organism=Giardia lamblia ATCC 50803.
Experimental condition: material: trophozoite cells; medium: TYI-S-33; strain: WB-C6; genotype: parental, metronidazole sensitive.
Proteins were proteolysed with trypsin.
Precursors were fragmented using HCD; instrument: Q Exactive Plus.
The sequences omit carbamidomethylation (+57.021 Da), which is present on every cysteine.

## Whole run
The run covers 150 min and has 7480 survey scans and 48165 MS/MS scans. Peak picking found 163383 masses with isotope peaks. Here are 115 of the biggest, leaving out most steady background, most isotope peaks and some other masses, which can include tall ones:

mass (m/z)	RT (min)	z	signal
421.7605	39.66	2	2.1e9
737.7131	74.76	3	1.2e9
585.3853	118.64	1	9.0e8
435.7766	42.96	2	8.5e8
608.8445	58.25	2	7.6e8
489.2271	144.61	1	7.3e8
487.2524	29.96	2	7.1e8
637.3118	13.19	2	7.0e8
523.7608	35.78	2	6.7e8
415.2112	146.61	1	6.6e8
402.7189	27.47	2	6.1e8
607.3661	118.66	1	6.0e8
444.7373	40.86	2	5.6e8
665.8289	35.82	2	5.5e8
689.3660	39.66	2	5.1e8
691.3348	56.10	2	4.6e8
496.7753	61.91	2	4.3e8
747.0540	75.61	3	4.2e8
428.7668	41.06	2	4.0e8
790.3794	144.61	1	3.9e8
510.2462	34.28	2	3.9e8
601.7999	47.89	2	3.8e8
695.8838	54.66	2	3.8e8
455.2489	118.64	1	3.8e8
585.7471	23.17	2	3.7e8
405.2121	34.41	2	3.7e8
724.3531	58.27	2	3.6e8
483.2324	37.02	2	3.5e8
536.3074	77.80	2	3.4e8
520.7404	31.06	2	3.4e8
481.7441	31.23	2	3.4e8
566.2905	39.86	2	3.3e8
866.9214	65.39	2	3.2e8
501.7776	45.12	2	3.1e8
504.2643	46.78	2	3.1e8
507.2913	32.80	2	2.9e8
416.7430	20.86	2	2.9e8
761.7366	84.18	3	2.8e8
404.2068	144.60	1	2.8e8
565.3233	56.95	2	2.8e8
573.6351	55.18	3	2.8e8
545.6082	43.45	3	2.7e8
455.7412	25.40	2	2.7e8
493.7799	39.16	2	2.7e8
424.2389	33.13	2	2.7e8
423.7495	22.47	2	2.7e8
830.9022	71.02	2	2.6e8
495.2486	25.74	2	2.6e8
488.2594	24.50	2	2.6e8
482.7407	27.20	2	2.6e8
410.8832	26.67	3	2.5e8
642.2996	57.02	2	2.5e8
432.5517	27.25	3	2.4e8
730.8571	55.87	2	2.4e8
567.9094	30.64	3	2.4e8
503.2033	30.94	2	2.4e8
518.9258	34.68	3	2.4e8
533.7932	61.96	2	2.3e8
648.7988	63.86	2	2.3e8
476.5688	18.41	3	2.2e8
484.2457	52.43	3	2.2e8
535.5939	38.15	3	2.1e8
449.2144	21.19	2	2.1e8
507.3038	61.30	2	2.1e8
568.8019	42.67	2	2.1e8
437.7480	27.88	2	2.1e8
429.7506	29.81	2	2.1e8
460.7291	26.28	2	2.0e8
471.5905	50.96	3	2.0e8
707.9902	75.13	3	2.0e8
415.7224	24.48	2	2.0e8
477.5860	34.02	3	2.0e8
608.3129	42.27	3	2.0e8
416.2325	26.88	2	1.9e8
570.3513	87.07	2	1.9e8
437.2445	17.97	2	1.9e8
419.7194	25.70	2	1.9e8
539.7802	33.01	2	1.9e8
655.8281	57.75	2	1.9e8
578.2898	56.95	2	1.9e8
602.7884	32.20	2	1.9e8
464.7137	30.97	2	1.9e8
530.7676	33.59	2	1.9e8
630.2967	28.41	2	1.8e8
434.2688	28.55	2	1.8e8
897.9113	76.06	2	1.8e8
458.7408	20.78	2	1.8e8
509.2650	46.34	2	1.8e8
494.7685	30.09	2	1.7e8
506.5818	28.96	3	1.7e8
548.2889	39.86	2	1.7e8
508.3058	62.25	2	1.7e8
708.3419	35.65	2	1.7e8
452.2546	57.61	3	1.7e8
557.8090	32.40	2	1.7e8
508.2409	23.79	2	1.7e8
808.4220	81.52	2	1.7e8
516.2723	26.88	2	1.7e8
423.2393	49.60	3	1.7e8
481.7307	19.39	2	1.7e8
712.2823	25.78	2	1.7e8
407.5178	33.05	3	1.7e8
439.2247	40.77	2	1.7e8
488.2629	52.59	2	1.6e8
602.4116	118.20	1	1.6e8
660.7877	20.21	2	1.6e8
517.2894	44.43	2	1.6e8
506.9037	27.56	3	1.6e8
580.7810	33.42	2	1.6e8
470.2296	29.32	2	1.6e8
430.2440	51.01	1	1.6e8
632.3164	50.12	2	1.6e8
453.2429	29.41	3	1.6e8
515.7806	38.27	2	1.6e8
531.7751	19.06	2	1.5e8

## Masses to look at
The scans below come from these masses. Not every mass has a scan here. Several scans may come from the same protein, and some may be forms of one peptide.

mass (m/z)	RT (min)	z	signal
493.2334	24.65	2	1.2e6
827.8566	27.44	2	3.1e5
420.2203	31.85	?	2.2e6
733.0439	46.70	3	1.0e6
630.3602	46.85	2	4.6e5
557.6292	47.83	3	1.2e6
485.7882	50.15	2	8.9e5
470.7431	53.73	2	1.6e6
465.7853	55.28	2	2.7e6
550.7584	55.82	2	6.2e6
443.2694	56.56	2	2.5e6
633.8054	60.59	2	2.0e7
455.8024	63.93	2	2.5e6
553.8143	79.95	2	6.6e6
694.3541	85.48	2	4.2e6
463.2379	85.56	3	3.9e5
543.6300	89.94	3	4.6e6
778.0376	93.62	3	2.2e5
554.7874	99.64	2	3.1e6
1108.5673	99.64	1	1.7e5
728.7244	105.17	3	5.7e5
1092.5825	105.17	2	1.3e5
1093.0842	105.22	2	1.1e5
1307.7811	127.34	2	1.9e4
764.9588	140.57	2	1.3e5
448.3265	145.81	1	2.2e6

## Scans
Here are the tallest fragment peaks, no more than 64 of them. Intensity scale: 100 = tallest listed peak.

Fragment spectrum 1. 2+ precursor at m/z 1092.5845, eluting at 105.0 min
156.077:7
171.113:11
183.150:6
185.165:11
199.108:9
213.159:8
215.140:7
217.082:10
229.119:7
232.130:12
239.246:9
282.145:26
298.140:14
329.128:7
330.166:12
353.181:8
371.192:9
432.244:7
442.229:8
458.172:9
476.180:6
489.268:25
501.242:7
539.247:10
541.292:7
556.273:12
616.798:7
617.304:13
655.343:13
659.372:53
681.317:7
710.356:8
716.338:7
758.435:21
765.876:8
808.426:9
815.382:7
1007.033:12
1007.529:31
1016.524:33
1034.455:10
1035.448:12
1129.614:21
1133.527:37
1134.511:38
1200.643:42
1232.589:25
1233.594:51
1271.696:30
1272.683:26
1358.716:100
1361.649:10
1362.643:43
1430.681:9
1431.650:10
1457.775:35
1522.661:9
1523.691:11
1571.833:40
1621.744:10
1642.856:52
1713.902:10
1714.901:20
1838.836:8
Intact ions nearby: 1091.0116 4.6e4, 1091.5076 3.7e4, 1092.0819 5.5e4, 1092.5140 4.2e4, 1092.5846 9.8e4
Top candidate: GLPTTAANVSAALEEVGLGGVEK via the M+1 peak
Conf.: 99%
Peak assignments: b2+ at 171.11, internal-PT at 199.11, internal-EV at 229.12, internal-PTTA at 371.19, y4+ at 432.24, internal-PTTAA at 442.23, y5+ at 489.27, b6+ at 541.29, internal-PTTAAN at 556.27, y7+ at 659.37, y8+ at 758.44, b9-NH3+ at 808.43, y21++ at 1007.03, y21++ iso1 at 1007.53, y10+ at 1016.52, y11+ at 1129.61, y12+ at 1200.64, y13+ at 1271.70, y14+ at 1358.72, y15+ at 1457.78, y16+ at 1571.83, y17+ at 1642.86, y18+ at 1713.90, y18+ iso1 at 1714.90

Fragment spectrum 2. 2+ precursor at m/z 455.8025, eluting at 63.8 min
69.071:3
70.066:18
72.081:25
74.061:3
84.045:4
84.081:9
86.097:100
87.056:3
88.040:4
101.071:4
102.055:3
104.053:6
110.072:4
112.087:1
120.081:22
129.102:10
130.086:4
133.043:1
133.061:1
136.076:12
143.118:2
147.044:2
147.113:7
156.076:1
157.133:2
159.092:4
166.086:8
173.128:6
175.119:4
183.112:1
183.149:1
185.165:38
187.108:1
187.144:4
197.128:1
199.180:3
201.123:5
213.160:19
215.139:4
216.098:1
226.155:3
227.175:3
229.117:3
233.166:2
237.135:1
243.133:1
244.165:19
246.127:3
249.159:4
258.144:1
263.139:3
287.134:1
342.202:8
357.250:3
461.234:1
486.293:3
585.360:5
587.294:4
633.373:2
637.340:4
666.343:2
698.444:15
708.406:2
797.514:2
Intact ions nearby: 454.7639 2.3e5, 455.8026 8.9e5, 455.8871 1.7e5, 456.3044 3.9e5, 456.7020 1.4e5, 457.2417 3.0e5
Top candidate: IVIVELPK
Conf.: 99%
Peak assignments: imm. P at 70.07, imm. V at 72.08, imm. E-H2O at 84.05, imm. K-NH3 at 84.08, imm. L/I at 86.10, imm. E at 102.06, y1-H2O+ at 129.10, y1-NH3+ at 130.09, y1+ at 147.11, a2+ at 185.17, internal-VE-CO at 201.12, b2+ at 213.16, internal-EL-CO at 215.14, y2-H2O+ at 226.16, internal-VE at 229.12, internal-EL at 243.13, y2+ at 244.17, internal-IVE at 342.20, y3+ at 357.25, y4+ at 486.29, y5+ at 585.36, y6+ at 698.44, y7+ at 797.51

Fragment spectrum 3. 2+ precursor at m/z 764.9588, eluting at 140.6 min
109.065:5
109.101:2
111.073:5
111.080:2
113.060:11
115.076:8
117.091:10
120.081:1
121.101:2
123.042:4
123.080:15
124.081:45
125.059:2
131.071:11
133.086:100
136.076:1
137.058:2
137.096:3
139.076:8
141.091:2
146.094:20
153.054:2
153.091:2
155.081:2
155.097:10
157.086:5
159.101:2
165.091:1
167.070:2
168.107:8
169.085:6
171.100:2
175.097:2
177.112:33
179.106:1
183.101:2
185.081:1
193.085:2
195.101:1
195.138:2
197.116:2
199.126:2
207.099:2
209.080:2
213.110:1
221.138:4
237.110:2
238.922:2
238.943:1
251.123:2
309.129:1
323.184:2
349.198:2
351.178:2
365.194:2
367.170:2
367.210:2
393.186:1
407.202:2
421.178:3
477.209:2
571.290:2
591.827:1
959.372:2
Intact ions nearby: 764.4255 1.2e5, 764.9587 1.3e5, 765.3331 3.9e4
Top candidate: no reliable match

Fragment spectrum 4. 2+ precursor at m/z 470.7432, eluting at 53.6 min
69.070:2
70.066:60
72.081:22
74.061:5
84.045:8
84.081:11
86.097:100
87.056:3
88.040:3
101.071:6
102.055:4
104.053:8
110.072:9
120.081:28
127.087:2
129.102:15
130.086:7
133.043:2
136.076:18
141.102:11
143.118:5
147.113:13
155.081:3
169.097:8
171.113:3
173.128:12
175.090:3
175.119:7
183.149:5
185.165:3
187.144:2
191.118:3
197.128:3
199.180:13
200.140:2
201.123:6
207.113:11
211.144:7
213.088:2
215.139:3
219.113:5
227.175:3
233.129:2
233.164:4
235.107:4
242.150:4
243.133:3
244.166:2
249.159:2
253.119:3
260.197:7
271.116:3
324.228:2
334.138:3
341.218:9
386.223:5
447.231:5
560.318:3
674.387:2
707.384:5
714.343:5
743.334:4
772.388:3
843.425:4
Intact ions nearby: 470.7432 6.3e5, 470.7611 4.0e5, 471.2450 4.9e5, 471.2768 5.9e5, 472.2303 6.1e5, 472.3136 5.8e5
Top candidate: PAFTDYVK
Conf.: 30%
Peak assignments: imm. P at 70.07, imm. V at 72.08, imm. T at 74.06, imm. K-NH3 at 84.08, imm. D at 88.04, imm. F at 120.08, y1-H2O+ at 129.10, y1-NH3+ at 130.09, imm. Y at 136.08, a2+ at 141.10, y1+ at 147.11, b2+ at 169.10, y6+ at 772.39, y7+ at 843.43

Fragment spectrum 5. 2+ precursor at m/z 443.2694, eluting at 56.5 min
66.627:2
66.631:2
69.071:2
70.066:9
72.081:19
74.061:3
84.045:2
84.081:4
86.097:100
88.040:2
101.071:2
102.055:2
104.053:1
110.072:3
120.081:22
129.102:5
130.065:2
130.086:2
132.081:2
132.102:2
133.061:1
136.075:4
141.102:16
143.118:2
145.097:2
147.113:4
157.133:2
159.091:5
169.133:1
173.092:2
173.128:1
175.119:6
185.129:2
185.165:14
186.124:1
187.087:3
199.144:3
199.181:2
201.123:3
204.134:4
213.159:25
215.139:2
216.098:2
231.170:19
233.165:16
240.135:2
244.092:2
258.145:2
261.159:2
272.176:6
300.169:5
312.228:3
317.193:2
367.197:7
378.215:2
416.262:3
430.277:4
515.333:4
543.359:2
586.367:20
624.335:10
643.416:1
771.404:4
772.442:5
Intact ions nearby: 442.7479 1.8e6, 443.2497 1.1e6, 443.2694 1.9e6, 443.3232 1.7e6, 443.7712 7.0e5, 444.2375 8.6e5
Top candidate: IWAVIQR
Conf.: 98%
Peak assignments: imm. V at 72.08, imm. Q-NH3 at 84.05, imm. L/I at 86.10, imm. Q at 101.07, imm. W at 159.09, y1+ at 175.12, internal-VI-CO at 185.17, internal-VI at 213.16, a2+ at 272.18, b2+ at 300.17, y6-NH3++ at 378.22, y3+ at 416.26, y4+ at 515.33, y5+ at 586.37, y6+ at 772.44

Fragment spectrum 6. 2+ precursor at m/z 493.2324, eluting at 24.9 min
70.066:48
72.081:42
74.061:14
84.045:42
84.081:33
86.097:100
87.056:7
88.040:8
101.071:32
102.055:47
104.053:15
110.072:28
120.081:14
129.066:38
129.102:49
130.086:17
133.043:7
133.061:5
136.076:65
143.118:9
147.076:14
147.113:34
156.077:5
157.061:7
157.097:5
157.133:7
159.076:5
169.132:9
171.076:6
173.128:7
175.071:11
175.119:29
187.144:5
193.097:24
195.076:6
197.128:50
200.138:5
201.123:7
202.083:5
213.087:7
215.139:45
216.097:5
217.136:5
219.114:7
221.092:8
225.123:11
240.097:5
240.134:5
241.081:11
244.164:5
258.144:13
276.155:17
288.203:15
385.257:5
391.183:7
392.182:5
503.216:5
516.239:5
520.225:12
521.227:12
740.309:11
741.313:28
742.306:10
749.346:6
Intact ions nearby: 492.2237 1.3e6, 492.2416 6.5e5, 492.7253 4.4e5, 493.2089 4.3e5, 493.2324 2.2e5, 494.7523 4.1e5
Top candidate: LSTYEDEK via the M+1 peak
Conf.: 80%
Peak assignments: imm. T at 74.06, imm. E-H2O at 84.05, imm. K-NH3 at 84.08, imm. L/I at 86.10, imm. D at 88.04, imm. E at 102.06, y1-H2O+ at 129.10, y1-NH3+ at 130.09, imm. Y at 136.08, y1+ at 147.11, a2+ at 173.13, b2+ at 201.12, y2-H2O+ at 258.14, y2+ at 276.16, y3+ at 391.18, y4+ at 520.23, y4+ iso1 at 521.23

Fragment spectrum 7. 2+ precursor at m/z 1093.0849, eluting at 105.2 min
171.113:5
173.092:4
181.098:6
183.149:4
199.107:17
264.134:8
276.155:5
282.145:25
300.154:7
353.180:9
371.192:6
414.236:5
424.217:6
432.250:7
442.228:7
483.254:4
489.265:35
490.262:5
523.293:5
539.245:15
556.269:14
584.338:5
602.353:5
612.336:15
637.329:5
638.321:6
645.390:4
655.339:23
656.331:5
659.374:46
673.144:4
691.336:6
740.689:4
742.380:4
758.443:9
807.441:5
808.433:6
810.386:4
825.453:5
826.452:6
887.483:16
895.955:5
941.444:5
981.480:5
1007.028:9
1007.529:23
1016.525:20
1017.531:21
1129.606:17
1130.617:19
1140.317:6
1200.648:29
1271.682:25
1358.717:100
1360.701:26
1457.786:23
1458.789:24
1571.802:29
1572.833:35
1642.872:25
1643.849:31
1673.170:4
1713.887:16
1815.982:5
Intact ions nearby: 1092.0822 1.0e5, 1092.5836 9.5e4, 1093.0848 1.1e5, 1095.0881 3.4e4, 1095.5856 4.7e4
Top candidate: GLPTTAANVSAALEEVGLGGVEK via the M+2 peak
Conf.: 99%
Peak assignments: b2+ at 171.11, internal-TA at 173.09, internal-PT-H2O at 181.10, internal-PT at 199.11, y2+ at 276.16, internal-PTT-H2O at 282.15, internal-PTT at 300.15, internal-PTTA at 371.19, y4-H2O+ at 414.24, y4+ at 432.25, internal-PTTAA at 442.23, y5+ at 489.27, b6-H2O+ at 523.29, internal-PTTAAN at 556.27, y6-H2O+ at 584.34, y6+ at 602.35, b7+ at 612.34, y7+ at 659.37, y8+ at 758.44, b9-H2O+ at 807.44, b9+ at 825.45, b9+ iso1 at 826.45, y9+ at 887.48, y21++ at 1007.03, y21++ iso1 at 1007.53, y10+ at 1016.53, y10+ iso1 at 1017.53, y11+ at 1129.61, y11+ iso1 at 1130.62, y12+ at 1200.65, y13+ at 1271.68, y14+ at 1358.72, y15+ at 1457.79, y15+ iso1 at 1458.79, y17+ at 1642.87, y18+ at 1713.89

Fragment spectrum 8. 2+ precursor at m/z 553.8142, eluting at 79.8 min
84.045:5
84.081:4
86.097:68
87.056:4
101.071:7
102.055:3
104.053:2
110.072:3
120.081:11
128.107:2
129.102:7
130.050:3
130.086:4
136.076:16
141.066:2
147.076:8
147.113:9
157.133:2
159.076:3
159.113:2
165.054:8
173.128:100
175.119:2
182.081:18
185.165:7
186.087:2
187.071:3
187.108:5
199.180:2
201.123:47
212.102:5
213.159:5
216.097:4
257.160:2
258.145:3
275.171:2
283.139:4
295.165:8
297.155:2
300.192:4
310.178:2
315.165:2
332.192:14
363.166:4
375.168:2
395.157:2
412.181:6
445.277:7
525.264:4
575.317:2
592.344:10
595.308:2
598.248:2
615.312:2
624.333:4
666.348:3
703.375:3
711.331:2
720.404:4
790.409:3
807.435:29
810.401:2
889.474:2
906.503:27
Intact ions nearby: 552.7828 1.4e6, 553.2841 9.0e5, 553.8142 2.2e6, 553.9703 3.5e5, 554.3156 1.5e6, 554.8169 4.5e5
Top candidate: SIVSQFLGQK
Conf.: 99%
Peak assignments: imm. Q-NH3 at 84.05, imm. K-NH3 at 84.08, imm. L/I at 86.10, imm. Q at 101.07, imm. F at 120.08, y1-H2O+ at 129.10, y1-NH3+ at 130.09, y1+ at 147.11, internal-VS-CO at 159.11, a2+ at 173.13, internal-IV-CO at 185.17, internal-GQ at 186.09, internal-VS at 187.11, b2+ at 201.12, internal-IV at 213.16, internal-SQ at 216.10, y2-H2O+ at 257.16, y2-NH3+ at 258.15, y2+ at 275.17, b3+ at 300.19, y3-NH3+ at 315.17, y3+ at 332.19, internal-SQF at 363.17, y4+ at 445.28, y5-NH3+ at 575.32, y5+ at 592.34, y6-NH3+ at 703.38, y6+ at 720.40, y7-NH3+ at 790.41, y7+ at 807.44, y8-NH3+ at 889.47, y8+ at 906.50

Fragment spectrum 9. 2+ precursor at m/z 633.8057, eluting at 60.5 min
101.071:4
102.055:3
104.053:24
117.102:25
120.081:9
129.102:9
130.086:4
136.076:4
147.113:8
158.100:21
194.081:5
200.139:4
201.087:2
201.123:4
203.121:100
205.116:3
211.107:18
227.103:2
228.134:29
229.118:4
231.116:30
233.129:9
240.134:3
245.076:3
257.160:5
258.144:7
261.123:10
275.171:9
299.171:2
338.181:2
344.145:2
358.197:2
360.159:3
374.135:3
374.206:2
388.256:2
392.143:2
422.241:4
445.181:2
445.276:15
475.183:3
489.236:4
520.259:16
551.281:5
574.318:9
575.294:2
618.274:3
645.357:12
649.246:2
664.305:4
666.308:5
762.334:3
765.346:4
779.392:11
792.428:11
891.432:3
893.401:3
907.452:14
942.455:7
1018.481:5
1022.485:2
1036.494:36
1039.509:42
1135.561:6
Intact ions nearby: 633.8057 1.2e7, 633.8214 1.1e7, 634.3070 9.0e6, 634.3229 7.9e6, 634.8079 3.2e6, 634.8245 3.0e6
Top candidate: MVEDFAEGLQK
Conf.: 99%
Peak assignments: imm. Q at 101.07, imm. E at 102.06, imm. M at 104.05, imm. F at 120.08, y1-H2O+ at 129.10, y1-NH3+ at 130.09, y1+ at 147.11, internal-AE at 201.09, internal-VE-CO at 201.12, a2+ at 203.12, internal-VE-H2O at 211.11, internal-VE at 229.12, b2+ at 231.12, internal-ED at 245.08, y2-H2O+ at 257.16, y2-NH3+ at 258.14, y2+ at 275.17, internal-GLQ at 299.17, internal-VED at 344.15, b3+ at 360.16, internal-EDF-H2O at 374.14, y3+ at 388.26, internal-EDF at 392.14, y4+ at 445.28, b4+ at 475.18, y5+ at 574.32, y6+ at 645.36, y7+ at 792.43, y8+ at 907.45, y9-H2O+ at 1018.48, y9+ at 1036.49, y10+ at 1135.56

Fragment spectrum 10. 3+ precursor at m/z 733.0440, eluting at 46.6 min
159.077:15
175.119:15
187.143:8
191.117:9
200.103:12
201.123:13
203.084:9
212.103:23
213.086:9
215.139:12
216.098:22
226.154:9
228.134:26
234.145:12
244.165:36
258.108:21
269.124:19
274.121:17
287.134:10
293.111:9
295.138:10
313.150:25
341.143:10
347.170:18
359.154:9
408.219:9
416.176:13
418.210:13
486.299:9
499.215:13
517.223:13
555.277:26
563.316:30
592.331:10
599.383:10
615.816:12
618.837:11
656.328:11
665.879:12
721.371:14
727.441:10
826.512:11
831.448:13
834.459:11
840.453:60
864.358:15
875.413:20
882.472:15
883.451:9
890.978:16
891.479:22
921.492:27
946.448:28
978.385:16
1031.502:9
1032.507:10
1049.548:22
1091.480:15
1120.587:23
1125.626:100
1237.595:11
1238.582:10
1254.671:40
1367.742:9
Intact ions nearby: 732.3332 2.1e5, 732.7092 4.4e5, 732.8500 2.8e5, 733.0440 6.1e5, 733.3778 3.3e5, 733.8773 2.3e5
Top candidate: ASQETPNTIEPSDVQINKPK via the M+1 peak
Conf.: 99%
Peak assignments: b2+ at 159.08, internal-TI-CO at 187.14, internal-PN at 212.10, internal-TI at 215.14, internal-SQ at 216.10, y2-H2O+ at 226.15, internal-VQ at 228.13, y2+ at 244.17, internal-QE at 258.11, b3-H2O+ at 269.12, b3+ at 287.13, internal-TPN-H2O at 295.14, internal-TPN at 313.15, internal-QET-H2O at 341.14, internal-QET at 359.15, b4+ at 416.18, y4+ at 486.30, b5-H2O+ at 499.22, b5+ at 517.22, internal-PNTIE at 555.28, y10++ at 563.32, y5+ at 599.38, y11-H2O++ at 618.84, y6+ at 727.44, y7+ at 826.51, y15-H2O++ at 831.45, y15++ at 840.45, y16-NH3++ at 882.47, y16++ at 890.98, y16++ iso1 at 891.48, y10+ at 1125.63, y11+ at 1254.67, y12+ at 1367.74

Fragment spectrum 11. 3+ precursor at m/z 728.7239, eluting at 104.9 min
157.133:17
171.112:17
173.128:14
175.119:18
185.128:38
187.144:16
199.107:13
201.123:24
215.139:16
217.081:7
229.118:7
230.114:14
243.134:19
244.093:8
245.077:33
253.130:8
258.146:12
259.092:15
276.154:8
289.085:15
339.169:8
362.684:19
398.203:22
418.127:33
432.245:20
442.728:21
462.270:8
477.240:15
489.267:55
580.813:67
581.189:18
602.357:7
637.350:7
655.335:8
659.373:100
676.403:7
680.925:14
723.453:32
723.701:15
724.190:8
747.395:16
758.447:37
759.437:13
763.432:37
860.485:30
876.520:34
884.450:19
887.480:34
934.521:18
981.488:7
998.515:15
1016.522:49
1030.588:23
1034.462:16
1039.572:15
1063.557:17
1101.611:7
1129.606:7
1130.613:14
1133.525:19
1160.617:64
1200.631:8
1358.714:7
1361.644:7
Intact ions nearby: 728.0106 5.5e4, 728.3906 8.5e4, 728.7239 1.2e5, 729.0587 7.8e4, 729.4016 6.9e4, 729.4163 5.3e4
Top candidate: GLPTTAANVSAALEEVGLGGVEK via the M+1 peak
Conf.: 99%
Peak assignments: b2+ at 171.11, internal-SAA at 230.11, y2-H2O+ at 258.15, y2+ at 276.15, y4+ at 432.25, y5+ at 489.27, y6+ at 602.36, y7+ at 659.37, y8+ at 758.45, y9+ at 887.48, y10-H2O+ at 998.52, y10+ at 1016.52, y22++ at 1063.56, y11+ at 1129.61, y11+ iso1 at 1130.61, y12+ at 1200.63, y14+ at 1358.71

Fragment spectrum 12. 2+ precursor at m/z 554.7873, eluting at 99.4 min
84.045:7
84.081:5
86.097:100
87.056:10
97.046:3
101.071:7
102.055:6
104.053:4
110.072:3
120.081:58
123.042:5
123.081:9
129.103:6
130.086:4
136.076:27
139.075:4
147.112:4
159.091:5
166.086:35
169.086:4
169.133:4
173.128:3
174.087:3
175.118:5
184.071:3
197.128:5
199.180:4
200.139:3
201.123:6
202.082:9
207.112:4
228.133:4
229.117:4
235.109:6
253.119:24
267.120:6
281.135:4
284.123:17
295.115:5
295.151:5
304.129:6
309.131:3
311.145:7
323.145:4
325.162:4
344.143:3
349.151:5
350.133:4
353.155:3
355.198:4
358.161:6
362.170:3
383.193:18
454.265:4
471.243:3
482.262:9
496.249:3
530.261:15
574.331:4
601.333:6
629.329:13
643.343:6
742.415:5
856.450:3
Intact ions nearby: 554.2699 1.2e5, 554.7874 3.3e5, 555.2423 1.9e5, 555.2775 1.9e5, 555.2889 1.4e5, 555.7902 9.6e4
Top candidate: VPADVFINSF
Conf.: 99%
Peak assignments: imm. L/I at 86.10, imm. N at 87.06, imm. F at 120.08, y1+ at 166.09, a2+ at 169.13, internal-NS-CO at 174.09, internal-NS-H2O at 184.07, b2+ at 197.13, internal-IN-CO at 200.14, internal-NS at 202.08, internal-IN at 228.13, y2-H2O+ at 235.11, y2+ at 253.12, internal-PAD at 284.12, y3-H2O+ at 349.15, y3-NH3+ at 350.13, a4+ at 355.20, internal-DVF at 362.17, b4+ at 383.19, a5+ at 454.27, b5+ at 482.26, internal-PADVF at 530.26, a6+ at 601.33, b6+ at 629.33, internal-PADVFI at 643.34, b7+ at 742.42, b8+ at 856.45

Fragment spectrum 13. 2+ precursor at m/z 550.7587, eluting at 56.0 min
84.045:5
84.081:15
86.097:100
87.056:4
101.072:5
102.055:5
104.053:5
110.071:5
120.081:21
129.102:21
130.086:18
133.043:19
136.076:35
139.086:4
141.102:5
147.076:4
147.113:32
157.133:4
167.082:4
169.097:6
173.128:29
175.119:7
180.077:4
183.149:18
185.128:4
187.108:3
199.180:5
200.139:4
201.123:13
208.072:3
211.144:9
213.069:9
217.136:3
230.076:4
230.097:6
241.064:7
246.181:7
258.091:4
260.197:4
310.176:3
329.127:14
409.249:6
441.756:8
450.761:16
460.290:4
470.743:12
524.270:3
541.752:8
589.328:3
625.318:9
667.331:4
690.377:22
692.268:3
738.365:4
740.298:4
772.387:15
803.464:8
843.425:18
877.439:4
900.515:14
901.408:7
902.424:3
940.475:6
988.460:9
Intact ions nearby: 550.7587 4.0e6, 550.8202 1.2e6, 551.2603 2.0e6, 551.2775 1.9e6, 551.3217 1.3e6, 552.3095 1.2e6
Top candidate: CPAFTDYVK
Conf.: 99%
Peak assignments: imm. K-NH3 at 84.08, imm. F at 120.08, y1-H2O+ at 129.10, y1-NH3+ at 130.09, a1+ at 133.04, imm. Y at 136.08, y1+ at 147.11, a2+ at 230.10, y2+ at 246.18, b2+ at 258.09, b3+ at 329.13, y3+ at 409.25, y8++ at 470.74, y4+ at 524.27, p-H2O++ at 541.75, y5+ at 625.32, b6+ at 692.27, y6+ at 772.39, y7+ at 843.43, y8+ at 940.48

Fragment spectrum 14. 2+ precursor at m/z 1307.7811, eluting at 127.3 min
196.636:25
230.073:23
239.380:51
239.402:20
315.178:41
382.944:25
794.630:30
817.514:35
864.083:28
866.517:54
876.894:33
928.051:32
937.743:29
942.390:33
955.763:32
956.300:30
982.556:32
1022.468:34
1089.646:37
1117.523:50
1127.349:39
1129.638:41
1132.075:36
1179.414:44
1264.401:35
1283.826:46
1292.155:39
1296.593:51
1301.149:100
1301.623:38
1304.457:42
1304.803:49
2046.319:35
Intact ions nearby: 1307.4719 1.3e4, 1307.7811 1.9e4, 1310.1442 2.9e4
Top candidate: not identified

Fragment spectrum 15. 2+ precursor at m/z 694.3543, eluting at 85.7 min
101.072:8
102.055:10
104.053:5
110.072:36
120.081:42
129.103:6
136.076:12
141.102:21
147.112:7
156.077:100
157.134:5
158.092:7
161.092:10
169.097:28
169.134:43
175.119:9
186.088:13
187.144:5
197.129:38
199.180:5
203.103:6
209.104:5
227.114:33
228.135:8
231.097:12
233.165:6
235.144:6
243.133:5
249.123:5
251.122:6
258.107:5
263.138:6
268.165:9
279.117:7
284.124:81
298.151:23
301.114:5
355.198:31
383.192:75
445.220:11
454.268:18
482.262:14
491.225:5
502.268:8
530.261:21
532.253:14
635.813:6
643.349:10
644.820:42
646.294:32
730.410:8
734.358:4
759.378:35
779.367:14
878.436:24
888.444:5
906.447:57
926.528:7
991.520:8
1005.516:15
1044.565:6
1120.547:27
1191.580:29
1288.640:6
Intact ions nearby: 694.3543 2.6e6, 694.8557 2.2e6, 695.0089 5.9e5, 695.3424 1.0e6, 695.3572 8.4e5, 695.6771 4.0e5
Relative to scan 12, the neutral mass is about 279.13 Da heavier. The peaks in common include that scan's b2+, b4+ and b5+. Shifted by that mass: scan 12's y1+ to 445.22 (y4+ here), y2+ to 532.25 (y5+ here).
Top candidate: VPADVFINSFAAH
Conf.: 99%
Peak assignments: imm. H at 110.07, imm. F at 120.08, internal-PA-CO at 141.10, y1+ at 156.08, internal-PA at 169.10, a2+ at 169.13, b2+ at 197.13, y2-H2O+ at 209.10, y2+ at 227.11, internal-IN at 228.14, b3+ at 268.17, internal-PAD at 284.12, y3+ at 298.15, a4+ at 355.20, b4+ at 383.19, y4+ at 445.22, a5+ at 454.27, b5+ at 482.26, internal-PADVF at 530.26, y5+ at 532.25, y12-H2O++ at 635.81, internal-PADVFI at 643.35, y12++ at 644.82, y6+ at 646.29, y7+ at 759.38, y8-H2O+ at 888.44, y8+ at 906.45, y9+ at 1005.52, y10+ at 1120.55, y11+ at 1191.58, y12+ at 1288.64

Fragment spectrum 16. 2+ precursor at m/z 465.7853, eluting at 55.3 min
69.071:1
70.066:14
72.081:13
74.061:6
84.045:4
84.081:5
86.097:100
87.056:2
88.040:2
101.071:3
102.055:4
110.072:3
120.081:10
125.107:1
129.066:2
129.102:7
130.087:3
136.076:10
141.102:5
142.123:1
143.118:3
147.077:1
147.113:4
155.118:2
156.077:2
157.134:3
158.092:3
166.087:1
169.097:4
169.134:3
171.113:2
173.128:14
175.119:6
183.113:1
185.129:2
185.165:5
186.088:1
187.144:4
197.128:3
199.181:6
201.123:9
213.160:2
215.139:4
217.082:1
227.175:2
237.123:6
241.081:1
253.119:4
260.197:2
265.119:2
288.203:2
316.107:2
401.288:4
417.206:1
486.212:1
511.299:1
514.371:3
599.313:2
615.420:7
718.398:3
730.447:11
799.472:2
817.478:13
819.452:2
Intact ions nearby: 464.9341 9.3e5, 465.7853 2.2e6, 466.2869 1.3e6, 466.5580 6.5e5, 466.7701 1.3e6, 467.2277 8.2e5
Top candidate: LSDTLIIR
Conf.: 99%
Peak assignments: imm. T at 74.06, imm. L/I at 86.10, imm. D at 88.04, y1-NH3+ at 158.09, a2+ at 173.13, y1+ at 175.12, b2-H2O+ at 183.11, internal-TL-CO at 187.14, internal-TL-H2O at 197.13, internal-LI-CO at 199.18, b2+ at 201.12, internal-TL at 215.14, internal-DT at 217.08, internal-LI at 227.18, y2+ at 288.20, y3+ at 401.29, y4+ at 514.37, y5+ at 615.42, y6+ at 730.45, y7-H2O+ at 799.47, y7+ at 817.48

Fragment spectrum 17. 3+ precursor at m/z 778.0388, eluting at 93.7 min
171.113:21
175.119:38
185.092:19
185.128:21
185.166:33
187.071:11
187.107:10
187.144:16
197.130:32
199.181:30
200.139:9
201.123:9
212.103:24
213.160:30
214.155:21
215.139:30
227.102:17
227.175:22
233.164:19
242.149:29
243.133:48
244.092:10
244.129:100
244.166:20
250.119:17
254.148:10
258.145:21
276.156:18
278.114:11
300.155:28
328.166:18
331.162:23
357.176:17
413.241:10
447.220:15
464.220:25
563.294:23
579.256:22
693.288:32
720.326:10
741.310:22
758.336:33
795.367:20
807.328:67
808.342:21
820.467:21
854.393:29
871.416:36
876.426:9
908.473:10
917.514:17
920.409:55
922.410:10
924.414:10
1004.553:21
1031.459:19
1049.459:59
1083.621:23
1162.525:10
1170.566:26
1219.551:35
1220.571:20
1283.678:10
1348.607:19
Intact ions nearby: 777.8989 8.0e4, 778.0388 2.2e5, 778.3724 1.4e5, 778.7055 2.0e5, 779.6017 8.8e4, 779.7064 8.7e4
Top candidate: LANDTNELLEGLELNNDGMEK
Conf.: 99%
Peak assignments: b2+ at 185.13, y2-H2O+ at 258.15, y2+ at 276.16, internal-LEG at 300.16, internal-NEL at 357.18, internal-LLEG at 413.24, y4+ at 464.22, y6+ at 693.29, b7-NH3+ at 741.31, b7+ at 758.34, y7+ at 807.33, b8-NH3+ at 854.39, b8+ at 871.42, y8+ at 920.41, y9-H2O+ at 1031.46, y9+ at 1049.46, b11+ at 1170.57, y11+ at 1219.55, y12+ at 1348.61

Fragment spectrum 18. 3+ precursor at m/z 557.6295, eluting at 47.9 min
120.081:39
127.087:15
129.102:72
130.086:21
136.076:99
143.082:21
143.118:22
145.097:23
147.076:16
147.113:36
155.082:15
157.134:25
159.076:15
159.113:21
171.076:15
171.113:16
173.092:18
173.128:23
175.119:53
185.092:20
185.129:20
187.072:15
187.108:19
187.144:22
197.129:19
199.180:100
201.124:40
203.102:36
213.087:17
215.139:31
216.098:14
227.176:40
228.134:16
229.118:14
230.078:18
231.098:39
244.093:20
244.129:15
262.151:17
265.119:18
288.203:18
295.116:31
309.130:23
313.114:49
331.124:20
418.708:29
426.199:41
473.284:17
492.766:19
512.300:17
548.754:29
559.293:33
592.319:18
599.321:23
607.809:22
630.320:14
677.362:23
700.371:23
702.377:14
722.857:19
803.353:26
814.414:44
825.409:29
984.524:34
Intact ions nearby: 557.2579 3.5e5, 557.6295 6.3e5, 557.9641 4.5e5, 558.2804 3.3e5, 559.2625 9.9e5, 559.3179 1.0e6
Top candidate: LLTETEGLNTSHISR
Conf.: 99%
Peak assignments: y1+ at 175.12, a2+ at 199.18, b2+ at 227.18, y2+ at 262.15, y9++ at 492.77, y4+ at 512.30, y5+ at 599.32, y11++ at 607.81, y6+ at 700.37, y13++ at 722.86, y7+ at 814.41, y9+ at 984.52

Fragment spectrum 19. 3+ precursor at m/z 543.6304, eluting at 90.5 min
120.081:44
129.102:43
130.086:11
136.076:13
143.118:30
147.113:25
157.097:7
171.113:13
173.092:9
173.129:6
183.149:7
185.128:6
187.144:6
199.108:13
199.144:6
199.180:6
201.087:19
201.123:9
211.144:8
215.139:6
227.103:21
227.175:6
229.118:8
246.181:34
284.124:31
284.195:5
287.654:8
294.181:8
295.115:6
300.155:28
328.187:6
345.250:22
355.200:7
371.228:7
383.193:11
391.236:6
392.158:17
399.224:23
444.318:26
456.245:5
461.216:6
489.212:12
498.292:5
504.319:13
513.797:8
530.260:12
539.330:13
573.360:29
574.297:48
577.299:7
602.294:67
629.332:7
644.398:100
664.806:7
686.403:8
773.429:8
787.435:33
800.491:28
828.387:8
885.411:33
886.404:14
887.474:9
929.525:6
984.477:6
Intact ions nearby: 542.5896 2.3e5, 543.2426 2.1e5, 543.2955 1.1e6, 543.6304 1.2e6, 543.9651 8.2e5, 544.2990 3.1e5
Compared with scan 15, this peptide measures about 241.18 Da heavier. Recurring here: scan 15's b4+. Shifted by that mass: scan 15's y3+ to 539.33 (y5+ here), y4+ to 686.40 (y6+ here), y5+ to 773.43 (y7+ here), y6+ to 887.47 (y8+ here).
Top candidate: VPADVFINSFAAHLK
Conf.: 90%
Peak assignments: imm. F at 120.08, y1-H2O+ at 129.10, y1-NH3+ at 130.09, y1+ at 147.11, a4+ at 355.20, b4+ at 383.19, y5+ at 539.33, b6+ at 629.33, y6+ at 686.40, y7+ at 773.43, y8+ at 887.47

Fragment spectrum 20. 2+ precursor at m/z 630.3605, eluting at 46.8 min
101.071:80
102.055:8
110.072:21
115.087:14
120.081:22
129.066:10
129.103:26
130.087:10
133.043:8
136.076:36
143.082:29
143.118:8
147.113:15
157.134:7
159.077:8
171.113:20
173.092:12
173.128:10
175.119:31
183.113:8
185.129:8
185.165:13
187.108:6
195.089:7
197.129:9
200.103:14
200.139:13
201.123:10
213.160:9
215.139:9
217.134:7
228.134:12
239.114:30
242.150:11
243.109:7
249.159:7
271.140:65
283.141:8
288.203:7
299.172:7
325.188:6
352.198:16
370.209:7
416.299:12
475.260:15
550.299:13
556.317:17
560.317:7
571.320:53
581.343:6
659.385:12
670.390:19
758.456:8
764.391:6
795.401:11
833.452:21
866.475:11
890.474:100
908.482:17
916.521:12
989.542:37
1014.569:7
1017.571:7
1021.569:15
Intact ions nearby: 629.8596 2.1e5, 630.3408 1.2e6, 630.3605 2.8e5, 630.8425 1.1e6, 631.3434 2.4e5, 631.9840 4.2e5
Top candidate: IGATGTVVNTGLR via the M+1 peak
Conf.: 90%
Peak assignments: a2+ at 143.12, b2+ at 171.11, y1+ at 175.12, b3+ at 242.15, y2+ at 288.20, b4-H2O+ at 325.19, y5+ at 560.32, y6+ at 659.39, y7+ at 758.46, y9+ at 916.52, y10+ at 1017.57

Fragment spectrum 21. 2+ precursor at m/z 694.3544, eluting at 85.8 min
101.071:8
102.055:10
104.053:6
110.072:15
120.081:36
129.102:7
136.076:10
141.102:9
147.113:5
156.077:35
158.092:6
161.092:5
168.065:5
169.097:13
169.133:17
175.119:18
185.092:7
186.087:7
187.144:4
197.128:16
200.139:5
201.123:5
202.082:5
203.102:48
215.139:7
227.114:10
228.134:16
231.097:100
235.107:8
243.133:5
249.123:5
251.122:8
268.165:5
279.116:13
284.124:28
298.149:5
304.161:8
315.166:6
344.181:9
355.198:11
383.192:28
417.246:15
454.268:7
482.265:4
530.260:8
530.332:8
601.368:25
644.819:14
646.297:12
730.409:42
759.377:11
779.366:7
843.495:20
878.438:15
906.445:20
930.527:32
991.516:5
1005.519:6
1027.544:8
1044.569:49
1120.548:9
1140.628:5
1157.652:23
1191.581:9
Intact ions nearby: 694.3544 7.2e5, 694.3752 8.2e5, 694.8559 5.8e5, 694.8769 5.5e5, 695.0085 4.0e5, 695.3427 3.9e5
The same precursor as scan 15 and at about the same time. Recurring here: that scan's y3+, y6+, y7+, y8+, y9+, y10+, y11+ and y12++.
Top candidate: VPADVFINSFAAH
Conf.: 99%
Peak assignments: imm. H at 110.07, imm. F at 120.08, y1+ at 156.08, a2+ at 169.13, b2+ at 197.13, y2+ at 227.11, b3+ at 268.17, internal-PAD at 284.12, y3+ at 298.15, internal-INS at 315.17, a4+ at 355.20, b4+ at 383.19, a5+ at 454.27, b5+ at 482.27, internal-PADVF at 530.26, y12++ at 644.82, y6+ at 646.30, y7+ at 759.38, y8+ at 906.45, y9+ at 1005.52, y10+ at 1120.55, y11+ at 1191.58

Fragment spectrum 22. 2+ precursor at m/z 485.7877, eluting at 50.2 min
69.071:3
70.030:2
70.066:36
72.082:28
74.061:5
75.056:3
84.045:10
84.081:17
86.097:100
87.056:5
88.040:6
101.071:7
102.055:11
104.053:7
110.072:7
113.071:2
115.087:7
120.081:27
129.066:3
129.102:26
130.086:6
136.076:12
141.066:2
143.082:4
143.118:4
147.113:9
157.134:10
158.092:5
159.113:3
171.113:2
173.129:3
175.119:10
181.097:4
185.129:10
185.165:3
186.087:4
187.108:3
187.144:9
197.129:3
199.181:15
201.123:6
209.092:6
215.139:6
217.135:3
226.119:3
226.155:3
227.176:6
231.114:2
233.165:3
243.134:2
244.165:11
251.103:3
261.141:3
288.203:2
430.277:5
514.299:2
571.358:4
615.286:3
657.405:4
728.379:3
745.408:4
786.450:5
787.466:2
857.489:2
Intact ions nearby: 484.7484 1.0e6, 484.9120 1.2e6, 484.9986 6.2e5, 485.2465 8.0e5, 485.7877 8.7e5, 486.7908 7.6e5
Top candidate: LAENIAALR
Conf.: 99%
Peak assignments: imm. E-H2O at 84.05, imm. L/I at 86.10, imm. N at 87.06, imm. E at 102.06, a2+ at 157.13, y1-NH3+ at 158.09, y1+ at 175.12, b2+ at 185.13, y2+ at 288.20, y4+ at 430.28, y6+ at 657.41, y7+ at 786.45, y8+ at 857.49

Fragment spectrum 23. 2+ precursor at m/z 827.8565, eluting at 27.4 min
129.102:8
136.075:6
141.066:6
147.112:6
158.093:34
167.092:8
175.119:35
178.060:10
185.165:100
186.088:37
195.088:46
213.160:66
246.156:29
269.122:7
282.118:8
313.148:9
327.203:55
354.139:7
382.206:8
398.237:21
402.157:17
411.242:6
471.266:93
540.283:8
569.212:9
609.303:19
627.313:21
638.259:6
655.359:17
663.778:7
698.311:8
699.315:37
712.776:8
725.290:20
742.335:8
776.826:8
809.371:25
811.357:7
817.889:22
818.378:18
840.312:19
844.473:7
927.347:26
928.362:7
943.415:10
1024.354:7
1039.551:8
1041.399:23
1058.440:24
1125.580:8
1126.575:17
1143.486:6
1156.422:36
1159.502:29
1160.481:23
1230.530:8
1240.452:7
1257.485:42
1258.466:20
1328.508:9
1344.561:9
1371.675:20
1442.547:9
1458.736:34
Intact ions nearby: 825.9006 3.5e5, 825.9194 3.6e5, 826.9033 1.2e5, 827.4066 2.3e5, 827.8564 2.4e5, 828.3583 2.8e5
Top candidate: LVNATDNSDSS(+79.97)PQAR
Conf.: 98%
Peak assignments: y1-NH3+ at 158.09, y1+ at 175.12, a2+ at 185.17, internal-NA at 186.09, b2+ at 213.16, y2+ at 246.16, b3+ at 327.20, b4+ at 398.24, y4+ at 471.27, y5-H3PO4+ at 540.28, y6-H3PO4+ at 627.31, y5+ at 638.26, y13-H2O++ at 712.78, y6+ at 725.29, y7-H3PO4+ at 742.34, y7+ at 840.31, y8+ at 927.35, y9-H3PO4+ at 943.42, y9-NH3+ at 1024.35, y9+ at 1041.40, y10-H3PO4+ at 1058.44, y10+ at 1156.42, y11-H3PO4+ at 1159.50, y12-H3PO4+ at 1230.53, y11-NH3+ at 1240.45, y11+ at 1257.49, y12+ at 1328.51, y13-H3PO4+ at 1344.56, y13+ at 1442.55

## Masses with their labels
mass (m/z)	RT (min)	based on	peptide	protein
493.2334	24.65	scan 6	LSTYEDEK via the M+1 peak (uncertain)	-
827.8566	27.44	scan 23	LVNATDNSDSS(+79.97)PQAR	Ankyrin repeat protein 1 (A0A644F5X5)
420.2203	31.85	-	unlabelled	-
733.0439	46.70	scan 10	ASQETPNTIEPSDVQINKPK via the M+1 peak	Ankyrin repeat protein 1 (A0A644F5X5)
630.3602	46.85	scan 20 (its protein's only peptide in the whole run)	IGATGTVVNTGLR via the M+1 peak	Ribosome biogenesis protein BMS1 (A8B382) (rests on one peptide)
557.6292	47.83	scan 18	LLTETEGLNTSHISR	Ankyrin repeat protein 1 (A0A644F5X5)
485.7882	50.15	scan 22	LAENIAALR	Ankyrin repeat protein 1 (A0A644F5X5)
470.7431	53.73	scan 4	PAFTDYVK (only a guess)	Ribosomal protein S19e (A0A644F964), if the peptide is right
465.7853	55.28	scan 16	LSDTLIIR	ABC transporter family protein (A8BCB4)
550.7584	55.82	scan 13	CPAFTDYVK	Ribosomal protein S19e (A0A644F964)
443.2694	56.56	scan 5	IWAVIQR	ABC transporter family protein (A8BCB4)
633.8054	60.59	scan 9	MVEDFAEGLQK	Ribosomal protein S19e (A0A644F964)
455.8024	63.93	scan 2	IVIVELPK	ABC transporter family protein (A8BCB4)
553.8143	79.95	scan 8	SIVSQFLGQK	Ribosomal protein S19e (A0A644F964)
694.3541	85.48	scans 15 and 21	VPADVFINSFAAH	Ribosomal protein S19e (A0A644F964)
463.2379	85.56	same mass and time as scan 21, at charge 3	VPADVFINSFAAH	Ribosomal protein S19e (A0A644F964)
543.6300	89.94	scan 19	VPADVFINSFAAHLK	Ribosomal protein S19e (A0A644F964)
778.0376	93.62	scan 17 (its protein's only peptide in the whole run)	LANDTNELLEGLELNNDGMEK	Ribosome biogenesis protein BMS1 (A8B382) (rests on one peptide)
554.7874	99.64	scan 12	VPADVFINSF	Ribosomal protein S19e (A0A644F964)
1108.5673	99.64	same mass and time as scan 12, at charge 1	VPADVFINSF	Ribosomal protein S19e (A0A644F964)
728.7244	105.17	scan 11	GLPTTAANVSAALEEVGLGGVEK via the M+1 peak	ABC transporter family protein (A8BCB4)
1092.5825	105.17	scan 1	GLPTTAANVSAALEEVGLGGVEK via the M+1 peak	ABC transporter family protein (A8BCB4)
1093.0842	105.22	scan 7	GLPTTAANVSAALEEVGLGGVEK via the M+2 peak	ABC transporter family protein (A8BCB4)
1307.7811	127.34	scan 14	unlabelled	-
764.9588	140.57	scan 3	unlabelled	-
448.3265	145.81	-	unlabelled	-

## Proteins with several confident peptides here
- Scans 1, 2, 5, 7, 11 and 16: 4 peptides of ABC transporter family protein (GL50803_0087446, A8BCB4). These scans cover residues 621-628, 714-736, 780-786 and 899-906 of its 957 residues.
- Scans 8, 9, 12, 13, 15, 19 and 21: 6 peptides of Ribosomal protein S19e (GL50803_0060211, A0A644F964). These scans cover residues 7-21, 28-36, 102-111 and 129-139 of its 139 residues. Scan 4 may belong here too.
- Scans 10, 18, 22 and 23: 4 peptides of Ankyrin repeat protein 1 (GL50803_0040014, A0A644F5X5). These scans cover residues 1026-1034, 1127-1146, 1276-1290 and 1406-1420 of its 1609 residues.
- Scans 17 and 20: 2 peptides of Ribosome biogenesis protein BMS1 (GL50803_00102722, A8B382). These scans cover residues 814-834 and 1000-1012 of its 1293 residues.